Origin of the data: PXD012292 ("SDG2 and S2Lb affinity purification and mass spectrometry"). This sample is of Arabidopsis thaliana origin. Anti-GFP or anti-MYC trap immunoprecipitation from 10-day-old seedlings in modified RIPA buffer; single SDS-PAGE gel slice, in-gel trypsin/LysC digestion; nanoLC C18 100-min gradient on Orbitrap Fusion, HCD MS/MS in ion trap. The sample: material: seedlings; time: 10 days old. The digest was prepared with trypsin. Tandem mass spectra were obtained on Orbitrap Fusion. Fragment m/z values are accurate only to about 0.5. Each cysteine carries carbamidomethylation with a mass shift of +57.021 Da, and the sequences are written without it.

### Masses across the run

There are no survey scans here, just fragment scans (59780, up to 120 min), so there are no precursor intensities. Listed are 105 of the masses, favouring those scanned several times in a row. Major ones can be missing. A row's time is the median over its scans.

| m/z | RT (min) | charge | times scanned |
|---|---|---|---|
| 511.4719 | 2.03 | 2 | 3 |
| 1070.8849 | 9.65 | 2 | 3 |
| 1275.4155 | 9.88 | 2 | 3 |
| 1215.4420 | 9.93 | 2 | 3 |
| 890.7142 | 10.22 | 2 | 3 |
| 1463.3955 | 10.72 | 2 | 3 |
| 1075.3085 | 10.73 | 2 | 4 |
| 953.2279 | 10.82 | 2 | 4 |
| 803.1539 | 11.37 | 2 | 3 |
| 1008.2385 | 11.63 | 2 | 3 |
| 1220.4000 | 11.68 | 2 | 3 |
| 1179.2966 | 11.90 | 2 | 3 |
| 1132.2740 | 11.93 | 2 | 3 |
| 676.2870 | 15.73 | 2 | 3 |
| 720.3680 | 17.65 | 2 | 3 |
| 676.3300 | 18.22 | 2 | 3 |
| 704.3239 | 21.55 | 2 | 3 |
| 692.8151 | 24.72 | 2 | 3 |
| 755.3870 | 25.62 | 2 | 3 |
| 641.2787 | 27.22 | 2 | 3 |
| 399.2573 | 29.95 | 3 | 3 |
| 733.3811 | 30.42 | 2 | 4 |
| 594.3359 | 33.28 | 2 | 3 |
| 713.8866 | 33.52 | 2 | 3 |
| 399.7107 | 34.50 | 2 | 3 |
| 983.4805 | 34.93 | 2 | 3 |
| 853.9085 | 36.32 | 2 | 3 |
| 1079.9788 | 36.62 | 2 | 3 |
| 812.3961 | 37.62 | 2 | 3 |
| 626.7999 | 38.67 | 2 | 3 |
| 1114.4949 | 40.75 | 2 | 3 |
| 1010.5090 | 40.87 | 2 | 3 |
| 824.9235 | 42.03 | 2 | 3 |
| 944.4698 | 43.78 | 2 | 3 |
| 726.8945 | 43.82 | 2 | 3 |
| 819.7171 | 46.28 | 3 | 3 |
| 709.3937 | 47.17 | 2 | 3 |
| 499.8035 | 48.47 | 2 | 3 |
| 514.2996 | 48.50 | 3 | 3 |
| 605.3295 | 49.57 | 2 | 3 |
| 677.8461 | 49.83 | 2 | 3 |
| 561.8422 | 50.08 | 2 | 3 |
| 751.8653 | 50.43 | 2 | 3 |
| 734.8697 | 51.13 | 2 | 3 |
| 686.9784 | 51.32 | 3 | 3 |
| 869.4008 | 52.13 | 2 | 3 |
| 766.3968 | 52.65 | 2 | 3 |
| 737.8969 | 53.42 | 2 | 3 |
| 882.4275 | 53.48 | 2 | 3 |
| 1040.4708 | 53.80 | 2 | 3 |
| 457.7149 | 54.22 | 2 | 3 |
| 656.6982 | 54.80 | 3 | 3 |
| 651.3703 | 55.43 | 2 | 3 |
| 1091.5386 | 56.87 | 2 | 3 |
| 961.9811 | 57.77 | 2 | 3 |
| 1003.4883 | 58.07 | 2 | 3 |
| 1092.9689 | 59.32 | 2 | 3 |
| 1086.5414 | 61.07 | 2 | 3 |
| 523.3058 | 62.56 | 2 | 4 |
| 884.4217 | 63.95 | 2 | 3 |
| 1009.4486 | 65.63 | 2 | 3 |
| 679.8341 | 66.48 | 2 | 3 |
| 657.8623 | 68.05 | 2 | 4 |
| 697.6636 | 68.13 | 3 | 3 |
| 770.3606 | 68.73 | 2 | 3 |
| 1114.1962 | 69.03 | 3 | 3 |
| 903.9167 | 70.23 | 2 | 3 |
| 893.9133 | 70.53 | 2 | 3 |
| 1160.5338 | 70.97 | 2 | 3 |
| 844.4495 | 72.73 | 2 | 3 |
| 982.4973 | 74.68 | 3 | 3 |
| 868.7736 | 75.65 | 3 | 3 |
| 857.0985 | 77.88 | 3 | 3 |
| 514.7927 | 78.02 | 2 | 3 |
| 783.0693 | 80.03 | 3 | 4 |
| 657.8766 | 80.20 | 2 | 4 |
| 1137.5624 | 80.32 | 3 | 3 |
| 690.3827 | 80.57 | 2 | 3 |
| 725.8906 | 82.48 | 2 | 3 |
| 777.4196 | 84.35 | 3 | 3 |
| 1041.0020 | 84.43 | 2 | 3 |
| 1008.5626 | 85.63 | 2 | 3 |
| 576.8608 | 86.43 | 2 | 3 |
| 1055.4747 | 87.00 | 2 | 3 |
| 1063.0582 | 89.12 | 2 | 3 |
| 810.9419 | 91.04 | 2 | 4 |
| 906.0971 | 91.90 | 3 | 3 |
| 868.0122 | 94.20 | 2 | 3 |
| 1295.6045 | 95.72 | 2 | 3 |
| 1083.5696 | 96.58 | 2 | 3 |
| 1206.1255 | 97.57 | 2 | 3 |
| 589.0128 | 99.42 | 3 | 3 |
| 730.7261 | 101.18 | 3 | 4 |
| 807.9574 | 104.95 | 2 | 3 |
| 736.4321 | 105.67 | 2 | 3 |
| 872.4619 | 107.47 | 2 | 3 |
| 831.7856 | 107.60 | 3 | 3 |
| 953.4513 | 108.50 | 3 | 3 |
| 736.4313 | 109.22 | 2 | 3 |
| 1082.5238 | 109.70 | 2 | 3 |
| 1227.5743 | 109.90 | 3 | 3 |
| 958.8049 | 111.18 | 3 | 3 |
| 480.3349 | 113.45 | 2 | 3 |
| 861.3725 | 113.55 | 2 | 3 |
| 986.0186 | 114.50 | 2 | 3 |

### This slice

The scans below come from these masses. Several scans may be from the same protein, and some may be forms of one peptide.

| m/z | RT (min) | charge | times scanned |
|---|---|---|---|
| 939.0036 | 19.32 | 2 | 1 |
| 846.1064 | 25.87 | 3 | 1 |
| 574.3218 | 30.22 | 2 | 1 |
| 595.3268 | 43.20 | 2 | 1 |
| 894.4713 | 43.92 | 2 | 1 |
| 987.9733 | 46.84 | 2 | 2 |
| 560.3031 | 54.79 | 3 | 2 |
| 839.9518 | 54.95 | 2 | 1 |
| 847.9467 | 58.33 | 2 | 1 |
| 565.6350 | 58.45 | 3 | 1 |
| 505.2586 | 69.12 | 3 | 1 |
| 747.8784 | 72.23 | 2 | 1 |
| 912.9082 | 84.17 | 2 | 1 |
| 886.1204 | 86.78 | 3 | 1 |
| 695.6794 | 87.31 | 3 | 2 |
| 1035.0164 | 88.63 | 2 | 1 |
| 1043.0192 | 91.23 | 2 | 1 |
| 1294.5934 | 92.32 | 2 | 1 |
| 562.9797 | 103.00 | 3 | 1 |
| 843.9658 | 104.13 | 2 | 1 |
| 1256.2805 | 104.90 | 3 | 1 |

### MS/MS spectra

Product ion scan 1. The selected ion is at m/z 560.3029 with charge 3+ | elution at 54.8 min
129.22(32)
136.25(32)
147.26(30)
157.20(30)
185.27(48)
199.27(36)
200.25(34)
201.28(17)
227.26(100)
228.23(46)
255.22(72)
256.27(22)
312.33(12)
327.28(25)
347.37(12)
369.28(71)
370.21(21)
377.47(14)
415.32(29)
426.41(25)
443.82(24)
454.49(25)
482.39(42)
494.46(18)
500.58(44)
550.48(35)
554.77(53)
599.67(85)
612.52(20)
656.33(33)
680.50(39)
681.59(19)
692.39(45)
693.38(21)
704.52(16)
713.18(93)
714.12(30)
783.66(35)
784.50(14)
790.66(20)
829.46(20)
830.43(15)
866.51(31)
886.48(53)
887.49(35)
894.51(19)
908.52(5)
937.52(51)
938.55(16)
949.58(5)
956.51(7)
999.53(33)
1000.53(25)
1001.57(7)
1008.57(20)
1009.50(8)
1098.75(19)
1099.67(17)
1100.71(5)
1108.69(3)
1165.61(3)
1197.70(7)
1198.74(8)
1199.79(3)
Peaks accounted for: 147.26 is y1 +K; 692.39 is y7; 829.46 is y8 +H; 415.32 is y8++; 886.48 is y9 +G; 443.82 is y9++; 999.53 is y10 +I; 500.58 is y10++; 1098.75 is y11 +V; 1197.70 is y12 +V; 599.67 is y12++; 656.33 is y13++ +I; 713.18 is y14++ +N; 255.22 is b2 +[Delta:H(2)C(2)]-VE; 369.28 is b3 +N; 482.39 is b4 +I; 680.50 is b6 +VV; 494.46 is b9++ +IGH; 129.22 is y1-H2O; 227.26 is a2; 554.77 is prec-H2O+++; 370.21 is b3 13C; 681.59 is b6 13C; 693.38 is y7 13C; 887.49 is y9 13C; 1000.53 is y10 13C; 1099.67 is y11 13C
Rank 1: [Delta:H(2)C(2)]-VENIVVIGHSACGGIK
Reliability: 85%
Lower-ranked matches: something else 15%

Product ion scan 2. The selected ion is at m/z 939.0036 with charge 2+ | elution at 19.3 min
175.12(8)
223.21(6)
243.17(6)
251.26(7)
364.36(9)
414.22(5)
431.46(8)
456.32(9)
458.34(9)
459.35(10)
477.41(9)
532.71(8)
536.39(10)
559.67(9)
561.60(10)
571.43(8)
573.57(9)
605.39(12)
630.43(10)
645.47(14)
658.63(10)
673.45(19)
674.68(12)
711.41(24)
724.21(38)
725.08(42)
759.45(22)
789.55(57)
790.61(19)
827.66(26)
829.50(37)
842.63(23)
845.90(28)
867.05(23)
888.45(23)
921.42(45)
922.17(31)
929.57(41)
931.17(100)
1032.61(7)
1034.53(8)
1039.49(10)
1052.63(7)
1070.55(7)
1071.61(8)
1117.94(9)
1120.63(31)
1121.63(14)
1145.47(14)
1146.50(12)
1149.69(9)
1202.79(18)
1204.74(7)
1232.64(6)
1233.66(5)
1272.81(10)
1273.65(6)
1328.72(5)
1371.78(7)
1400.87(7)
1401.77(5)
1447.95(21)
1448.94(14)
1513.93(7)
Peaks accounted for: 175.12 is y1 +R; 673.45 is y6; 458.34 is y8++ +NK; 1272.81 is y11 +NNE; 1513.93 is y13 +LQ; 251.26 is b2 +HI; 364.36 is b3 +I; 605.39 is b5 +LQ; 1204.74 is b10; 459.35 is b4-H2O; 223.21 is a2; 477.41 is b4 or y4; 929.57 is prec-H2O++
Rank 1: HIILQNNENKPVTNSR
Reliability: 90%
Lower-ranked matches: none found

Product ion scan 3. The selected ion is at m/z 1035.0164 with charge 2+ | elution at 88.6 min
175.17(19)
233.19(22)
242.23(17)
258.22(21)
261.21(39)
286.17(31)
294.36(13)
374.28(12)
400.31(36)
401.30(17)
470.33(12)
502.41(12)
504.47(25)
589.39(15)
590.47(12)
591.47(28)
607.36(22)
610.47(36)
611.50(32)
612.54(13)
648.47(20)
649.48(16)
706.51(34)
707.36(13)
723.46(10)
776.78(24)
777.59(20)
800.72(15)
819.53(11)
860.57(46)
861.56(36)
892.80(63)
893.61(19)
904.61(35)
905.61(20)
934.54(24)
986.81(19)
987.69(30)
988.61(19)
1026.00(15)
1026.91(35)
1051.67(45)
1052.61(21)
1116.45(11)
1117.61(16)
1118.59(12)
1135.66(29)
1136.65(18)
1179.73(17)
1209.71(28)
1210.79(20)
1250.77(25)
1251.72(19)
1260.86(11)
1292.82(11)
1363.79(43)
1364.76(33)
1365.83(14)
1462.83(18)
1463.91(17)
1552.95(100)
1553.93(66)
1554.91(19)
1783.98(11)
Peaks accounted for: 175.17 is y1 +R; 591.47 is y5; 706.51 is y6 +D; 860.57 is y8 +PG; 988.61 is y9 +Q; 1135.66 is y10 +F; 1250.77 is y11 +D; 1363.79 is y12 +L; 1462.83 is y13 +V; 800.72 is y14++ +H; 1783.98 is y16 +PS; 892.80 is y16++; 286.17 is b2 +[Delta:H(2)C(2)]-VC; 470.33 is b4 +PS; 607.36 is b5 +H; 819.53 is b7 +VL; 934.54 is b8 +D; 1209.71 is b10 +FQ; 502.41 is y4-H2O; 1117.61 is y10-H2O; 589.39 is b5-H2O; 258.22 is a2; 1026.00 is prec-H2O++; 707.36 is y6 13C; 1118.59 is y10-H2O 13C; 1136.65 is y10 13C; 1210.79 is b10 13C; 1251.72 is y11 13C; 1364.76 is y12 13C; 1463.91 is y13 13C
Rank 1: [Delta:H(2)C(2)]-VCPSHVLDFQPGDAFVVR
Reliability: 90%
Lower-ranked matches: none found

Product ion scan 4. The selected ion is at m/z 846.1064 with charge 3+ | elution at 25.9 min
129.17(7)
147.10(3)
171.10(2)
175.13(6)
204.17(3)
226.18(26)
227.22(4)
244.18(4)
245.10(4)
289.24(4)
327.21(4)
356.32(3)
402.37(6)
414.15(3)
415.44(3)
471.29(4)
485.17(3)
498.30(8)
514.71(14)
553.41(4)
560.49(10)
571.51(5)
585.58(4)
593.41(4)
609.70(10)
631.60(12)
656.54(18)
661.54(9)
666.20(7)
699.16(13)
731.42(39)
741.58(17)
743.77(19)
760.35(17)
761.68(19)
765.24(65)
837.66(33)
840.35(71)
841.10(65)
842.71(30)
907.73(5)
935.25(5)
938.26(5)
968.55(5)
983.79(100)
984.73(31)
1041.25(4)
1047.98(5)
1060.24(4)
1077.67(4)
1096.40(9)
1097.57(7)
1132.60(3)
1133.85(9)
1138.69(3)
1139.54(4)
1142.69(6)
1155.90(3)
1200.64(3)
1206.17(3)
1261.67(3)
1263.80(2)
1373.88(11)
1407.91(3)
Peaks accounted for: 175.13 is y1 +R; 414.15 is y4 +AAP; 485.17 is y5 +A; 1077.67 is y13; 666.20 is y15++ +PR; 842.71 is y19++; 935.25 is y21++ +GQ; 983.79 is y22++ +P; 699.16 is y23+++ +K; 1096.40 is y24++ +P; 731.42 is y24+++; 553.41 is b5-H2O; 765.24 is y17++ or y25+++; 840.35 is prec-H2O+++
Rank 1: EDTPKPGQPGQAPRPAGPGAAAAAAPR
Reliability: 99%
Lower-ranked matches: none found

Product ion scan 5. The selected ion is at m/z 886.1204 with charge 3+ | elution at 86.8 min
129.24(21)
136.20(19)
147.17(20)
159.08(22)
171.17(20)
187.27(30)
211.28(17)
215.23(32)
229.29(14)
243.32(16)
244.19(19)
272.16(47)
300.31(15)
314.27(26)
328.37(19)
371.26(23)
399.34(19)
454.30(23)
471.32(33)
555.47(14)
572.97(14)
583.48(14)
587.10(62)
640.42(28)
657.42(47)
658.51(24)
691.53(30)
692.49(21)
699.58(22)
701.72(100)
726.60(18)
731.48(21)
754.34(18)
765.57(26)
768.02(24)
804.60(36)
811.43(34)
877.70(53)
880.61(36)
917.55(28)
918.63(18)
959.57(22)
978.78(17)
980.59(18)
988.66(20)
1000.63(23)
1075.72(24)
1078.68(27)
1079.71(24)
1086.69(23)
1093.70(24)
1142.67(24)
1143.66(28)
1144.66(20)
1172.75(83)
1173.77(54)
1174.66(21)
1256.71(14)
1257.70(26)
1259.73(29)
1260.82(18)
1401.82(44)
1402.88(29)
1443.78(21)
Peaks accounted for: 147.17 is y1 +K; 691.53 is y6; 804.60 is y7 +L; 917.55 is y8 +L; 988.66 is y9 +A; 1075.72 is y10 +S; 1172.75 is y11 +P; 587.10 is y11++; 1259.73 is y12 +S; 1000.63 is y19++; 471.32 is b4; 657.42 is b5 +W; 754.34 is b6 +P; 699.58 is b12++; 129.24 is y1-H2O; 244.19 is y2-H2O; 454.30 is b4-NH3; 640.42 is b5-NH3; 215.23 is a2; 1093.70 is y20++ or b9-NH3; 159.08 is immonium W; 658.51 is b5 13C; 918.63 is y8 13C; 1173.77 is y11 13C; 1260.82 is y12 13C
Rank 1: NKEVWPNLEADTSPSALLSTLQDK
Reliability: 99%
Lower-ranked matches: none found

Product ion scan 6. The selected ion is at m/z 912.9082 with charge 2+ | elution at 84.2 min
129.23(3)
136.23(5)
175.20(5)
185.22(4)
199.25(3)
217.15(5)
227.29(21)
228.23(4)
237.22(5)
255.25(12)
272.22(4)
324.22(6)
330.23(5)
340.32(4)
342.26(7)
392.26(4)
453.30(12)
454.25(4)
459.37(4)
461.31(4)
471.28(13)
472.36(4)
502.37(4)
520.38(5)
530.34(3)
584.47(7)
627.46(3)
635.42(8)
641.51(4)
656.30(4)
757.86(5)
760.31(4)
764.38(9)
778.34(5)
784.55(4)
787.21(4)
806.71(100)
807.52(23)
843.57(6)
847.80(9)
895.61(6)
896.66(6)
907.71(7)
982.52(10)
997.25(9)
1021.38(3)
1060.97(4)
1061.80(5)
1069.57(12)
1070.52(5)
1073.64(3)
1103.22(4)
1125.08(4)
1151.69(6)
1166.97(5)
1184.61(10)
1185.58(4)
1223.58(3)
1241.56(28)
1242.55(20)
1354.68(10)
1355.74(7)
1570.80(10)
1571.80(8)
Peaks accounted for: 175.20 is y1 +R; 392.26 is y3 +CG; 520.38 is y4 +Q; 635.42 is y5 +D; 764.38 is y6 +E; 982.52 is y8 +AF; 1069.57 is y9 +S; 1184.61 is y10 +D; 1241.56 is y11 +G; 1354.68 is y12 +L; 1570.80 is y14 +SE; 255.25 is b2 +[Acetyl]-VI; 342.26 is b3 +S; 471.28 is b4 +E; 584.47 is b5 +L; 641.51 is b6 +G; 843.57 is b8 +DS; 502.37 is y4-H2O; 1223.58 is y11-H2O; 237.22 is b2-H2O; 324.22 is b3-H2O; 453.30 is b4-H2O; 227.29 is a2; 454.25 is b4-H2O 13C; 472.36 is b4 13C; 1070.52 is y9 13C; 1185.58 is y10 13C; 1242.55 is y11 13C; 1355.74 is y12 13C; 1571.80 is y14 13C
Rank 1: [Acetyl]-VISELGDSAFEDQCGR
Reliability: 85%
Lower-ranked matches: something else 15%

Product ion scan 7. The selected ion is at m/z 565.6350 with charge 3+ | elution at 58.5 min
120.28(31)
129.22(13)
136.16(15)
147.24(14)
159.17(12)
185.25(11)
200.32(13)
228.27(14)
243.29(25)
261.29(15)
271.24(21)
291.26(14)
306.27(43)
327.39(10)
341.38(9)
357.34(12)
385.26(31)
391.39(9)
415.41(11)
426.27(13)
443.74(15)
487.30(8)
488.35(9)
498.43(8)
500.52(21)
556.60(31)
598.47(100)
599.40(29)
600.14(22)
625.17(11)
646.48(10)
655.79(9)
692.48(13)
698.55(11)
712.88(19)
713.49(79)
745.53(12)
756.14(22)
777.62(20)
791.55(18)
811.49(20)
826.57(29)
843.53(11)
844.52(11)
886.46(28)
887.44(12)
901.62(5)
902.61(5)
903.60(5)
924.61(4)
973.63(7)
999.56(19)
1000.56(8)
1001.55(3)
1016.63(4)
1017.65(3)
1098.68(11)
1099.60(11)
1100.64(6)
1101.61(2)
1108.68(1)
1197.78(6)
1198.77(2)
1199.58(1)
Compared with scan 1, this peptide measures about 16.00 Da heavier. Shared peaks include scan 1's y8++, y9, y9++, y10, y10++, y11, y12 and y14++. Moved by the same mass: scan 1's b2 to 271.24, b3 to 385.26, b4 to 498.43.
Peaks accounted for: 147.24 is y1 +K; 159.17 is y3++ +GI; 692.48 is y7; 415.41 is y8++ +H; 886.46 is y9 +G; 443.74 is y9++; 999.56 is y10 +I; 500.52 is y10++; 1098.68 is y11 +V; 1197.78 is y12 +V; 712.88 is y14++ +NI; 777.62 is y15++ +E; 271.24 is b2 +[Acetyl]-VE; 385.26 is b3 +N; 498.43 is b4 +I; 129.22 is y1-H2O; 811.49 is y8-H2O; 791.55 is b7-H2O; 243.29 is y2-NH3 or a2; 357.34 is a3 or y4-NH3; 887.44 is y9 13C; 1000.56 is y10 13C; 1198.77 is y12 13C
Rank 1: [Acetyl]-VENIVVIGHSACGGIK
Reliability: 85%
Lower-ranked matches: something else 15%

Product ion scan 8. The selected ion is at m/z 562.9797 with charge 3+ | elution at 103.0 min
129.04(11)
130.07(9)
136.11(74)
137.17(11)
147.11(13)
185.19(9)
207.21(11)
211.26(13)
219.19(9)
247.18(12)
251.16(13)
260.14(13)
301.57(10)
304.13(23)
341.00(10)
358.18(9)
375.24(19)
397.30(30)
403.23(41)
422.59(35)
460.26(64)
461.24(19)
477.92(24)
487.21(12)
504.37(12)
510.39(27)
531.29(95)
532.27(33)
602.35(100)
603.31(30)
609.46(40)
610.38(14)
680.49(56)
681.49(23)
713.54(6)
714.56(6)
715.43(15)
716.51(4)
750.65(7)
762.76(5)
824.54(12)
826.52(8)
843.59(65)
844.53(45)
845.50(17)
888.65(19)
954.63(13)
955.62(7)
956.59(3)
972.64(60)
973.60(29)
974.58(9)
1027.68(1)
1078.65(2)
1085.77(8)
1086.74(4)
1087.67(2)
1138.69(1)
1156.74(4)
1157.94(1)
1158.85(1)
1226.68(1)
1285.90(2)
Peaks accounted for: 147.11 is y1 +K; 260.14 is y2 +L; 397.30 is y3 +H; 510.39 is y4 +L; 609.46 is y5 +V; 680.49 is y6 +A; 341.00 is y6++; 843.59 is y7 +Y; 972.64 is y8 +E; 487.21 is y8++; 1085.77 is y9 +I; 1156.74 is y10 +A; 247.18 is b2 +[Delta:H(2)C(2)]-YG; 304.13 is b3 +G; 403.23 is b4 +V; 460.26 is b5 +G; 531.29 is b6 +A; 602.35 is b7 +A; 715.43 is b8 +I; 358.18 is b8++; 504.37 is b10++ +EY; 1078.65 is b11 +A; 954.63 is y8-H2O; 477.92 is y8-H2O++; 219.19 is a2; 375.24 is a4; 422.59 is b9++ or y7++; 136.11 is immonium Y; 461.24 is b5 13C; 532.27 is b6 13C; 603.31 is b7 13C; 610.38 is y5 13C; 681.49 is y6 13C; 716.51 is b8 13C; 844.53 is y7 13C; 955.62 is y8-H2O 13C; 973.60 is y8 13C; 1086.74 is y9 13C
Rank 1: [Delta:H(2)C(2)]-YGGVGAAIEYAVLHLK
Reliability: 90%
Lower-ranked matches: none found

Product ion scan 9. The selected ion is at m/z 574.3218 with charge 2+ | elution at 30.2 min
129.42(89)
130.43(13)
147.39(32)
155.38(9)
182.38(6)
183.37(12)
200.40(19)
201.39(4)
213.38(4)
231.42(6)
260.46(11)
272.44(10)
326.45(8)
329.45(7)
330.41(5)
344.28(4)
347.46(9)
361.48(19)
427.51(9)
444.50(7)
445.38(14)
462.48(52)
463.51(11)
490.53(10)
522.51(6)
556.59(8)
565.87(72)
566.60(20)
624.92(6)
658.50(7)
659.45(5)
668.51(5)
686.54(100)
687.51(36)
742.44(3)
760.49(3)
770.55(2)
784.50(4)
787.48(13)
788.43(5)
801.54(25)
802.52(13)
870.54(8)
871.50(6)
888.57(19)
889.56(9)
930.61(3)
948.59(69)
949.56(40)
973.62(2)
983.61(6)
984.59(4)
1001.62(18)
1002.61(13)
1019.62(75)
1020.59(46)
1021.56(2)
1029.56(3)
Peaks accounted for: 147.39 is y1 +K; 260.46 is y2 +I; 361.48 is y3 +T; 490.53 is y4 +E; 686.54 is y6 +PV; 801.54 is y7 +D; 948.59 is y8 +F; 1019.62 is y9 +A; 200.40 is b2 +KA; 347.46 is b3 +F; 462.48 is b4 +D; 658.50 is b6 +PV; 787.48 is b7 +E; 888.57 is b8 +T; 1001.62 is b9 +I; 668.51 is y6-H2O; 784.50 is y7-NH3; 930.61 is y8-H2O; 182.38 is b2-H2O; 183.37 is b2-NH3; 329.45 is b3-H2O; 445.38 is b4-NH3; 770.55 is b7-NH3; 870.54 is b8-H2O; 983.61 is b9-H2O; 973.62 is a9; 463.51 is b4 13C; 687.51 is y6 13C; 788.43 is b7 13C; 802.52 is y7 13C; 889.56 is b8 13C; 949.56 is y8 13C; 1020.59 is y9 13C
Rank 1: KAFDPVETIK
Reliability: 99%
Lower-ranked matches: none found

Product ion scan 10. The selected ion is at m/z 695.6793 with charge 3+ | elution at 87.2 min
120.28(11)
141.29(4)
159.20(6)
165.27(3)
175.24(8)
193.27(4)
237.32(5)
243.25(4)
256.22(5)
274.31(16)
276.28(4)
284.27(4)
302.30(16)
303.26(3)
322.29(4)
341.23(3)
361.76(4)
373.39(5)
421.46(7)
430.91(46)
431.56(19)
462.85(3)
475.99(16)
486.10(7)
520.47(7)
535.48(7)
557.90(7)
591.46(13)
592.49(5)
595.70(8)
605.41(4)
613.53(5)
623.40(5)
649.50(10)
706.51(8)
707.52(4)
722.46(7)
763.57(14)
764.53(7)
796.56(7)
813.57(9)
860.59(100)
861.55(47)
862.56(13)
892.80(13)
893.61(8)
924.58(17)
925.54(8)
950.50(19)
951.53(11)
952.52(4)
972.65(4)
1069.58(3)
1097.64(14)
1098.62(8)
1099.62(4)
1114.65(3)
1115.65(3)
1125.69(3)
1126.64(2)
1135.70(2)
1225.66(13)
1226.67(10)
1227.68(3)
Relative to scan 3, this peptide measures about 16.00 Da heavier. Recurring here: that scan's y1, y5, y6, y8, y10 and y16++. Moved by the same mass: scan 3's b2 to 302.30, b5 to 623.40, b8 to 950.50, b10 to 1225.66.
Peaks accounted for: 175.24 is y1 +R; 274.31 is y2 +V; 373.39 is y3 +V; 520.47 is y4 +F; 591.46 is y5 +A; 706.51 is y6 +D; 763.57 is y7 +G; 860.59 is y8 +P; 430.91 is y8++; 1135.70 is y10 +FQ; 892.80 is y16++; 972.65 is y17++ +C; 302.30 is b2 +[Acetyl]-VC; 623.40 is b5 +PSH; 722.46 is b6 +V; 361.76 is b6++; 950.50 is b8 +LD; 475.99 is b8++; 1097.64 is b9 +F; 1225.66 is b10 +Q; 613.53 is b10++; 284.27 is b2-H2O; 605.41 is b5-H2O; 120.28 is immonium F; 592.49 is y5 13C; 707.52 is y6 13C; 764.53 is y7 13C; 861.55 is y8 13C; 951.53 is b8 13C; 1098.62 is b9 13C; 1226.67 is b10 13C
Rank 1: [Acetyl]-VCPSHVLDFQPGDAFVVR
Reliability: 85%
Lower-ranked matches: something else 15%

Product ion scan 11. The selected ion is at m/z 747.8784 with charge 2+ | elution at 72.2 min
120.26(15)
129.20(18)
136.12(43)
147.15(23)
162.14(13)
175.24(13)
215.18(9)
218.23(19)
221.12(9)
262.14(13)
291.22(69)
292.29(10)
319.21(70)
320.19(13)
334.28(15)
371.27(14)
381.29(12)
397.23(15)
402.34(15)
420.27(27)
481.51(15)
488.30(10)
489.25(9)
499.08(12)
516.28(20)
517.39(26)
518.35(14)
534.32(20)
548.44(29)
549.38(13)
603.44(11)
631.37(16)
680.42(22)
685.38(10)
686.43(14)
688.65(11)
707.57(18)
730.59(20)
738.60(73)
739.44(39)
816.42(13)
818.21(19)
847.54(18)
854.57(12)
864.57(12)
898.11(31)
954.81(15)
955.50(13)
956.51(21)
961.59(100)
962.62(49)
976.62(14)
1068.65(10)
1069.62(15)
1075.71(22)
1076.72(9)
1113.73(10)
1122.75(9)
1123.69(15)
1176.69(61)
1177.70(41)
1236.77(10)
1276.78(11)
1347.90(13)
Peaks accounted for: 147.15 is y1 +K; 218.23 is y2 +A; 517.39 is y5 +GEL; 680.42 is y6 +Y; 397.23 is y7++ +L; 864.57 is y8 +A; 961.59 is y9 +P; 481.51 is y9++; 1075.71 is y10 +N; 1176.69 is y11 +T; 319.21 is b2 +[Delta:H(2)C(2)]-YE; 420.27 is b3 +T; 534.32 is b4 +N; 631.37 is b5 +P; 129.20 is y1-H2O; 847.54 is y8-NH3; 516.28 is b4-H2O; 685.38 is b6-NH3; 162.14 is a1; 291.22 is a2; 603.44 is a5; 738.60 is prec-H2O++; 136.12 is immonium Y; 962.62 is y9 13C; 1076.72 is y10 13C; 1177.70 is y11 13C
Rank 1: [Delta:H(2)C(2)]-YETNPALYGELAK
Reliability: 80%
Lower-ranked matches: something else 20%

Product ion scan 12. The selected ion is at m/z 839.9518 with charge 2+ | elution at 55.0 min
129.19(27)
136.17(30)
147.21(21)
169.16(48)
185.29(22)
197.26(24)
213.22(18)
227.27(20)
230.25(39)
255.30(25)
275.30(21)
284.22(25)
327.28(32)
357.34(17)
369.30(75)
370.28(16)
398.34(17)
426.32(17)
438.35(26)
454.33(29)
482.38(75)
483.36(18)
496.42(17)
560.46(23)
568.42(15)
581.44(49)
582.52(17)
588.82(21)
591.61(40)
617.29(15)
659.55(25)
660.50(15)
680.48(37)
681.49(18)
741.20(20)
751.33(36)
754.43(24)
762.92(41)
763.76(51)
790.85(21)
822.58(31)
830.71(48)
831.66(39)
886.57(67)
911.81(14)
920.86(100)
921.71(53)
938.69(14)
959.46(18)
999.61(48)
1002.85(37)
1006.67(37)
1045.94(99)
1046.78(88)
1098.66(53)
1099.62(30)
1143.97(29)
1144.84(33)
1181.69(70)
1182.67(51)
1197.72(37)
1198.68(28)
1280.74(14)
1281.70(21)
Same neutral mass as scan 1, in a different charge state and at about the same time. Recurring here: scan 1's b3, b4, b6, y1, y9, y10, y11 and y12.
Peaks accounted for: 147.21 is y1 +K; 886.57 is y9; 999.61 is y10 +I; 1098.66 is y11 +V; 1197.72 is y12 +V; 255.30 is b2 +[Delta:H(2)C(2)]-VE; 369.30 is b3 +N; 482.38 is b4 +I; 581.44 is b5 +V; 680.48 is b6 +V; 129.19 is y1-H2O; 357.34 is y4-NH3; 227.27 is a2; 454.33 is a4; 830.71 is prec-H2O++; 370.28 is b3 13C; 483.36 is b4 13C; 582.52 is b5 13C; 681.49 is b6 13C; 1099.62 is y11 13C; 1198.68 is y12 13C
Rank 1: [Delta:H(2)C(2)]-VENIVVIGHSACGGIK
Reliability: 90%
Lower-ranked matches: none found

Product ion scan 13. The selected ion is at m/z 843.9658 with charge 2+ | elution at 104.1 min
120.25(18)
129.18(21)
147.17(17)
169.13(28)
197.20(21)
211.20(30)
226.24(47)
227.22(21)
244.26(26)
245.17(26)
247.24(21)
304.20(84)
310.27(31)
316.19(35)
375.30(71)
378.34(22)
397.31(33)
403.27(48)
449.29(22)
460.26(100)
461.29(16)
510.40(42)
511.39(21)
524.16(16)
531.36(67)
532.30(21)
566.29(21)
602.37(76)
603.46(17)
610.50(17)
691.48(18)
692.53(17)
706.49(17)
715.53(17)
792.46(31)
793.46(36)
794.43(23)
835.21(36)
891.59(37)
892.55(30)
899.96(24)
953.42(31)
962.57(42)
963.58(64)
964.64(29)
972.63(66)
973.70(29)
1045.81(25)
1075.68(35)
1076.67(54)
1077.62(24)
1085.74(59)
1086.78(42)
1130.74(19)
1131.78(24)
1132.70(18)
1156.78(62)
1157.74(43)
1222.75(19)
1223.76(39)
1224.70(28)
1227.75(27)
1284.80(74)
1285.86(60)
Same neutral mass as scan 8, in a different charge state. Recurring here: that scan's b7, b8, y1, y3, y4, y8, y9 and y10.
Peaks accounted for: 147.17 is y1 +K; 397.31 is y3 +HL; 510.40 is y4 +L; 972.63 is y8; 1085.74 is y9 +I; 1156.78 is y10 +A; 1227.75 is y11 +A; 1284.80 is y12 +G; 247.24 is b2 +[Delta:H(2)C(2)]-YG; 304.20 is b3 +G; 403.27 is b4 +V; 460.26 is b5 +G; 531.36 is b6 +A; 602.37 is b7 +A; 715.53 is b8 +I; 129.18 is y1-H2O; 375.30 is a4; 835.21 is prec-H2O++; 461.29 is b5 13C; 532.30 is b6 13C; 603.46 is b7 13C; 973.70 is y8 13C; 1086.78 is y9 13C; 1157.74 is y10 13C; 1285.86 is y12 13C
Rank 1: [Delta:H(2)C(2)]-YGGVGAAIEYAVLHLK
Reliability: 90%
Lower-ranked matches: none found

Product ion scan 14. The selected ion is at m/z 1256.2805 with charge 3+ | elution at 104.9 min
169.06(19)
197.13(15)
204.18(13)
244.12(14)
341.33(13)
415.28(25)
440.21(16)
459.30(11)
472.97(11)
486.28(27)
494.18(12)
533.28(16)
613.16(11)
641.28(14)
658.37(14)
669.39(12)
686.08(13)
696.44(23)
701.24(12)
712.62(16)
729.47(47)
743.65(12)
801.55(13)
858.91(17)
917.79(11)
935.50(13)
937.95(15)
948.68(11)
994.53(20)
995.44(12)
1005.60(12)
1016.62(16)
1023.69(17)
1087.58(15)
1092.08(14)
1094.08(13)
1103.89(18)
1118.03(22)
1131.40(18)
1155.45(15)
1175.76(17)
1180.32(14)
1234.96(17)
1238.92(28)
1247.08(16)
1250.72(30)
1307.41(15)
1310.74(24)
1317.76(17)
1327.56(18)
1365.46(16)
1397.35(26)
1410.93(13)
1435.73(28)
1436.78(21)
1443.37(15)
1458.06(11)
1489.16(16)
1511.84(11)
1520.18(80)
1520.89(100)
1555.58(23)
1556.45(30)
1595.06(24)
Peaks accounted for: 459.30 is y4; 1016.62 is y9; 1250.72 is y11 +AY; 1238.92 is y21++; 1435.73 is y25++; 1520.18 is y27++ +PA; 1555.58 is y28++ +A; 244.12 is b2 +NE; 341.33 is b3 +P; 440.21 is b4 +V; 658.37 is b6 +FA; 729.47 is b7 +A; 994.53 is b10 +PAP; 1520.89 is y14-NH3; 641.28 is b6-NH3; 995.44 is b10 13C
Rank 1: NEPVFAAPAPIIAPYWSEEM[Oxidation]GTEAYDEAIEALKK
Reliability: 25%
Lower-ranked matches: NEPVFAAPAPIIAPYW[Oxidation]SEEMGTEAYDEAIEALKK 10%; something else 65%
Positional isomers that this scan does not fully resolve.

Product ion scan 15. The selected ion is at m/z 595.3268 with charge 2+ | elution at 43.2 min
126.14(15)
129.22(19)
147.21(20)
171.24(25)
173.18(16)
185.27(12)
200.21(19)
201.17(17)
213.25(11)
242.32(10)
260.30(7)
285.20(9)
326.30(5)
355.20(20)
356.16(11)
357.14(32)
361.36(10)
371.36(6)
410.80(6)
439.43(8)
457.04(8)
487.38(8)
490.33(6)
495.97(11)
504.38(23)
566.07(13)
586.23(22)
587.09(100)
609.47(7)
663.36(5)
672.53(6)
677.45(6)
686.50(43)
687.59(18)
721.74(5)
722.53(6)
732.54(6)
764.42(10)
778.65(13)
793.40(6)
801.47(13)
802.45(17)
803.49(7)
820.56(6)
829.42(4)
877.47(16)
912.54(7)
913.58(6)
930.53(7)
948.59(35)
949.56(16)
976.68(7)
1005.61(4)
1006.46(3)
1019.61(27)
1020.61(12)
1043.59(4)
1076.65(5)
Compared with scan 9, this peptide measures about 42.01 Da heavier. Shared peaks include scan 9's y1, y2, y3, y4, y6, y7, y8 and y9. Moved by the same mass: scan 9's b2 to 242.32, b4 to 504.38, b7 to 829.42, b9 to 1043.59.
Peaks accounted for: 147.21 is y1 +K; 260.30 is y2 +I; 361.36 is y3 +T; 490.33 is y4 +E; 686.50 is y6 +PV; 801.47 is y7 +D; 948.59 is y8 +F; 1019.61 is y9 +A; 171.24 is b1 +[Acetyl]-K; 242.32 is b2 +A; 504.38 is b4 +FD; 829.42 is b7 +PVE; 1043.59 is b9 +TI; 129.22 is y1-H2O; 371.36 is b3-H2O; 487.38 is b4-NH3; 912.54 is b8-H2O; 672.53 is a6; 586.23 is prec-H2O++; 687.59 is y6 13C; 949.56 is y8 13C; 1020.61 is y9 13C
Rank 1: [Acetyl]-KAFDPVETIK
Reliability: 90%
Lower-ranked matches: none found

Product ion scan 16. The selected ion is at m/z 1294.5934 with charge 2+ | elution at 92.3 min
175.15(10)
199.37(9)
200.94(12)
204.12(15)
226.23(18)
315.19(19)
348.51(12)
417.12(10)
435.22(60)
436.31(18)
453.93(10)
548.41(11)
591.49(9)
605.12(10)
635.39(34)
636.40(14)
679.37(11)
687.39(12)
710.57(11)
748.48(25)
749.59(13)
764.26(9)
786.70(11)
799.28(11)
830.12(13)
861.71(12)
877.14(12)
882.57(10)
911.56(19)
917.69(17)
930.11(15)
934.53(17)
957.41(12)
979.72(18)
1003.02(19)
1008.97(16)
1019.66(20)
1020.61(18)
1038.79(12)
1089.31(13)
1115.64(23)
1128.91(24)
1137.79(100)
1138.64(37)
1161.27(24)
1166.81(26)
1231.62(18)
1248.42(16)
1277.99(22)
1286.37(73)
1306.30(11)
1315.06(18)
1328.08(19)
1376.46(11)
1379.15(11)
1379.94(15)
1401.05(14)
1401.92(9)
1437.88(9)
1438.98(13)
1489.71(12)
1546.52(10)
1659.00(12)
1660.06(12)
Peaks accounted for: 204.12 is y2 +GK; 435.22 is y5 +SSG; 548.41 is y6 +I; 635.39 is y7 +S; 748.48 is y8 +L; 861.71 is y9 +I; 1019.66 is y11 +GT; 1166.81 is y12 +F; 1089.31 is y21++; 1137.79 is y22++ +P; 315.19 is b3 +GPC; 436.31 is y5 13C; 636.40 is y7 13C; 749.59 is y8 13C
Rank 1: GPCPNCGTENTSFFGTILSISSGGK
Reliability: 99%
Lower-ranked matches: none found

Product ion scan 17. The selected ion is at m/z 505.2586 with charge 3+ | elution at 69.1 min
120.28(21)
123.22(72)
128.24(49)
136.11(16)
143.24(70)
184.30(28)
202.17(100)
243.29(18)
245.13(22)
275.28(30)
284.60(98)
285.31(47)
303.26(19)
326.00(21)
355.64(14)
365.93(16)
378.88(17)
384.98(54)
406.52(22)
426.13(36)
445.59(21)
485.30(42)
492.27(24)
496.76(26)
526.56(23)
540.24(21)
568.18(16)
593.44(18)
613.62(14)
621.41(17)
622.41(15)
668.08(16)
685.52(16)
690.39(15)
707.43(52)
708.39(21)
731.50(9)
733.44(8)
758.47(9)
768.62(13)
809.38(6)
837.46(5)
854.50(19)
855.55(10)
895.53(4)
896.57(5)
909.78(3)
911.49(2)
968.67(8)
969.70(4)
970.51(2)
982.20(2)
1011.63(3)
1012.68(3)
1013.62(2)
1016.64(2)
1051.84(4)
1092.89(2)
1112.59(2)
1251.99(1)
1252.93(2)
Peaks accounted for: 384.98 is y3 +LPR; 758.47 is y6 +LME; 245.13 is b2 +DE; 123.22 is b2++; 378.88 is b7++; 837.46 is y7-H2O; 426.13 is b8-H2O++
Rank 1: DESLVDPLMELPR
Reliability: 90%
Lower-ranked matches: none found

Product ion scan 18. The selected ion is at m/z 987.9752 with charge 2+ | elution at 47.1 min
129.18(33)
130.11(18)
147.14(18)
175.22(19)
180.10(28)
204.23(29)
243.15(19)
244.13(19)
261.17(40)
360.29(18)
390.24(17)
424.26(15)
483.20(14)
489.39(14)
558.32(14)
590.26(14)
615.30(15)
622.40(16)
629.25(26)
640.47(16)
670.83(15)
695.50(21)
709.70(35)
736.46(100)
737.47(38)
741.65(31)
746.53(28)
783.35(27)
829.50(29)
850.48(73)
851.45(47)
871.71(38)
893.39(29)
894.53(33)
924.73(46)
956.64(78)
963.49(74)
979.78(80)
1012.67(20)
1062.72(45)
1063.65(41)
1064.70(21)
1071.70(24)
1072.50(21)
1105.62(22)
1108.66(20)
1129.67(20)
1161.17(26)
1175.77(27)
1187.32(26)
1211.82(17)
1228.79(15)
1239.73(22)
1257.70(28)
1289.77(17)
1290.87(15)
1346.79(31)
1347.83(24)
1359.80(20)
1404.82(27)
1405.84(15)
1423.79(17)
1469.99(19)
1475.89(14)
Peaks accounted for: 147.14 is y1 +K; 261.17 is y2 +N; 424.26 is y3 +Y; 736.46 is y6 +PSQ; 850.48 is y7 +N; 963.49 is y8 +I; 1062.72 is y9 +V; 1175.77 is y10 +I; 1289.77 is y11 +N; 1346.79 is y12 +G; 1475.89 is y13 +E; 129.18 is b2 +AG; 243.15 is b3 +N; 629.25 is b7; 1012.67 is b11; 1239.73 is b13 +IN; 1423.79 is b15 +PS; 244.13 is y2-NH3; 622.40 is y5-NH3; 483.20 is b6-NH3; 783.35 is b9-NH3; 1108.66 is b12-NH3; 737.47 is y6 13C; 851.45 is y7 13C; 1290.87 is y11 13C; 1347.83 is y12 13C
Rank 1: AGNADAEGNIVINPSQYNK
Reliability: 99%
Lower-ranked matches: none found

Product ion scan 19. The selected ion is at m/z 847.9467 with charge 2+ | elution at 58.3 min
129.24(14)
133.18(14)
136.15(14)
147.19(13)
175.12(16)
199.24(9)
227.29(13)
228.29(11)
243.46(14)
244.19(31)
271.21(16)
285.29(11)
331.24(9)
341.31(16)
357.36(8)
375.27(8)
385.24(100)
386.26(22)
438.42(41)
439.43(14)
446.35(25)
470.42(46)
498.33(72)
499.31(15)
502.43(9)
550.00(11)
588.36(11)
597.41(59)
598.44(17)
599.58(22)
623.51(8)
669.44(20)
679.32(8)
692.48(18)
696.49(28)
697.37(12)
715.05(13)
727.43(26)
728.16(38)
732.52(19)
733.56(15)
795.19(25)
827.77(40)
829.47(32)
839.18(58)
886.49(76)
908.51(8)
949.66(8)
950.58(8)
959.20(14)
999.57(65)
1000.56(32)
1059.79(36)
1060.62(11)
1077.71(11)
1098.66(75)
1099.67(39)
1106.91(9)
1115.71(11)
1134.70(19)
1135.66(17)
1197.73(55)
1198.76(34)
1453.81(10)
The same neutral mass as scan 7, in a different charge state and at about the same time. The peaks in common include scan 7's b3, b4, y1, y7, y9, y10, y11 and y12.
Peaks accounted for: 147.19 is y1 +K; 692.48 is y7; 829.47 is y8 +H; 886.49 is y9 +G; 999.57 is y10 +I; 1098.66 is y11 +V; 550.00 is y11++; 1197.73 is y12 +V; 599.58 is y12++; 271.21 is b2 +[Acetyl]-VE; 385.24 is b3 +N; 498.33 is b4 +I; 597.41 is b5 +V; 696.49 is b6 +V; 502.43 is b9++ +IGH; 129.24 is y1-H2O; 588.36 is y6-NH3; 357.36 is a3 or y4-NH3; 839.18 is prec-H2O++; 386.26 is b3 13C; 499.31 is b4 13C; 598.44 is b5 13C; 697.37 is b6 13C; 1000.56 is y10 13C; 1099.67 is y11 13C; 1198.76 is y12 13C
Rank 1: [Acetyl]-VENIVVIGHSACGGIK
Reliability: 85%
Lower-ranked matches: something else 15%

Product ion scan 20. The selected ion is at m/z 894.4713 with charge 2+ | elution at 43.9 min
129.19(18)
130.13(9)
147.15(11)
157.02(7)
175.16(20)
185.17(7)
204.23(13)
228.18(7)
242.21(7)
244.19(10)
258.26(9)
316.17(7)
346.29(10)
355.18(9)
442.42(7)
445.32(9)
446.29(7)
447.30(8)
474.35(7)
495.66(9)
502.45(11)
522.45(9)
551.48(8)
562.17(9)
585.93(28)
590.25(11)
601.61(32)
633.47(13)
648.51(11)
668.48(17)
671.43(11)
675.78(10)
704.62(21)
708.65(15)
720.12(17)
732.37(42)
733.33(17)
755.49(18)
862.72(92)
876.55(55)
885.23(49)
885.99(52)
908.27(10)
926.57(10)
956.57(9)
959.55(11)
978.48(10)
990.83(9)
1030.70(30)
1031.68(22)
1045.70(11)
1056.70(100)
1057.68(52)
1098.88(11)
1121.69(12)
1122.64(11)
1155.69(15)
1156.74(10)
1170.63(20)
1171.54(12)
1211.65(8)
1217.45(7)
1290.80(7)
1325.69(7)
Peaks accounted for: 175.16 is y1 +R; 446.29 is y4 +SLA; 959.55 is y9; 1056.70 is y10 +P; 1155.69 is y11 +V; 258.26 is b2 +KE; 633.47 is b5 +M[Oxidation]DL; 732.37 is b6 +V; 551.48 is b10++; 157.02 is y1-H2O; 228.18 is y2-H2O; 956.57 is b9-NH3; 1211.65 is b11-H2O; 1325.69 is b12-NH3; 885.23 is prec-H2O++; 733.33 is b6 13C; 1057.68 is y10 13C; 1156.74 is y11 13C
Rank 1: KEM[Oxidation]DLVPSGQQLSLAR
Reliability: 90%
Lower-ranked matches: none found

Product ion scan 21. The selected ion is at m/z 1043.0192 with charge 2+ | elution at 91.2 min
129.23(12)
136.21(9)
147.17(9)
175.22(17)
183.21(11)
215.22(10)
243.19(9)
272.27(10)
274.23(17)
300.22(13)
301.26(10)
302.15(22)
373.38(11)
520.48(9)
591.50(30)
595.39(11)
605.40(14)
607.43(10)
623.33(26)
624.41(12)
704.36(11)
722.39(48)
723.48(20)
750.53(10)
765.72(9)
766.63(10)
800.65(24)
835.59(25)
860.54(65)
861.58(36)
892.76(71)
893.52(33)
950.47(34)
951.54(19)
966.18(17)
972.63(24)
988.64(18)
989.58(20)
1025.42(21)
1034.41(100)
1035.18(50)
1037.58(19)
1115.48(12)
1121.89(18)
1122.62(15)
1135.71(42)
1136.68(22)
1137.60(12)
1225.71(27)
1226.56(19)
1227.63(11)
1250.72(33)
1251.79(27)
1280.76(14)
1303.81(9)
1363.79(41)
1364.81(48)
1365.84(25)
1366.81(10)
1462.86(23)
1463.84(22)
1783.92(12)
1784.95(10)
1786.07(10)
The same neutral mass as scan 10, in a different charge state, but 4 min later. Shared peaks include scan 10's y1, y3, y4, y5, y8, y10, y16++ and y17++.
Peaks accounted for: 175.22 is y1 +R; 373.38 is y3 +VV; 520.48 is y4 +F; 591.50 is y5 +A; 860.54 is y8 +PGD; 988.64 is y9 +Q; 1135.71 is y10 +F; 1250.72 is y11 +D; 1363.79 is y12 +L; 1462.86 is y13 +V; 800.65 is y14++ +H; 1783.92 is y16 +PS; 892.76 is y16++; 972.63 is y17++ +C; 302.15 is b2 +[Acetyl]-VC; 623.33 is b5 +PSH; 722.39 is b6 +V; 835.59 is b7 +L; 950.47 is b8 +D; 1225.71 is b10 +FQ; 605.40 is b5-H2O; 704.36 is b6-H2O; 595.39 is a5; 274.23 is y2 or a2; 1034.41 is prec-H2O++; 624.41 is b5 13C; 723.48 is b6 13C; 861.58 is y8 13C; 951.54 is b8 13C; 1136.68 is y10 13C; 1226.56 is b10 13C; 1251.79 is y11 13C; 1463.84 is y13 13C; 1784.95 is y16 13C
Rank 1: [Acetyl]-VCPSHVLDFQPGDAFVVR
Reliability: 85%
Lower-ranked matches: something else 15%

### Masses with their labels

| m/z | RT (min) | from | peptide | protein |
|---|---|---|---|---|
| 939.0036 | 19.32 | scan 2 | HIILQNNENKPVTNSR | YTH domain-containing family protein (Q9LNG4) |
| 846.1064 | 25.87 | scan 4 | EDTPKPGQPGQAPRPAGPGAAAAAAPR | RPS26B |
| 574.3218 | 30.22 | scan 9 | KAFDPVETIK | BCA1 |
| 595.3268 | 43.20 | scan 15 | [Acetyl]-KAFDPVETIK | BCA1 |
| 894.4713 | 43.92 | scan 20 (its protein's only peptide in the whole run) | KEM[Oxidation]DLVPSGQQLSLAR | FER3 (rests on one peptide) |
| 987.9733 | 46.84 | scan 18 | AGNADAEGNIVINPSQYNK | YTH domain-containing family protein (Q9LNG4) |
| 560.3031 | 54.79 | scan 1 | [Delta:H(2)C(2)]-VENIVVIGHSACGGIK | BCA1 (or a close relative) |
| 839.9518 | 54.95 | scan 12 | [Delta:H(2)C(2)]-VENIVVIGHSACGGIK | BCA1 (or a close relative) |
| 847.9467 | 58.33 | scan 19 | [Acetyl]-VENIVVIGHSACGGIK | BCA1 (or a close relative) |
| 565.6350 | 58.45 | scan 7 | [Acetyl]-VENIVVIGHSACGGIK | BCA1 (or a close relative) |
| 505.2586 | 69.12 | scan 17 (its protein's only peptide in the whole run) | DESLVDPLMELPR | U5 small nuclear ribonucleoprotein TSSC4 (A0A5S9Y4B0) (rests on one peptide) |
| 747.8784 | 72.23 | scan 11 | [Delta:H(2)C(2)]-YETNPALYGELAK (uncertain) | BCA1 (or a close relative), if the peptide is right |
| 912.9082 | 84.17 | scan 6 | [Acetyl]-VISELGDSAFEDQCGR | BCA1 |
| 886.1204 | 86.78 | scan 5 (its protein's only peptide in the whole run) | NKEVWPNLEADTSPSALLSTLQDK | hypothetical protein (A0A178VYI8) (rests on one peptide) |
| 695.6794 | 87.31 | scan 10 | [Acetyl]-VCPSHVLDFQPGDAFVVR | BCA1 |
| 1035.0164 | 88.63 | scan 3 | [Delta:H(2)C(2)]-VCPSHVLDFQPGDAFVVR | BCA1 |
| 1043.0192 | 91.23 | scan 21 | [Acetyl]-VCPSHVLDFQPGDAFVVR | BCA1 |
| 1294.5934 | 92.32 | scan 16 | GPCPNCGTENTSFFGTILSISSGGK | PGRL1A |
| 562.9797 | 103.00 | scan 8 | [Delta:H(2)C(2)]-YGGVGAAIEYAVLHLK | BCA1 |
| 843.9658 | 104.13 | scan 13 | [Delta:H(2)C(2)]-YGGVGAAIEYAVLHLK | BCA1 |
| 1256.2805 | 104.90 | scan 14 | NEPVFAAPAPIIAPYWSEEM[Oxidation]GTEAYDEAIEALKK (only a guess) | BCA1, if the peptide is right |

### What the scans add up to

- Scans 1, 3, 6, 7, 8, 9, 10, 12, 13, 15, 19 and 21: 5 peptides of Beta carbonic anhydrase 1, chloroplastic (BCA1, P27140). These scans cover residues 124-133, 172-189, 203-234 and 264-279 of its 347 residues. 1 of the peptides could also come from a close relative. Scans 11 and 14 may belong here too.
- Scans 2 and 18: 2 peptides of YTH domain-containing family protein (Q9LNG4). These scans cover residues 293-311 and 430-445 of its 664 residues.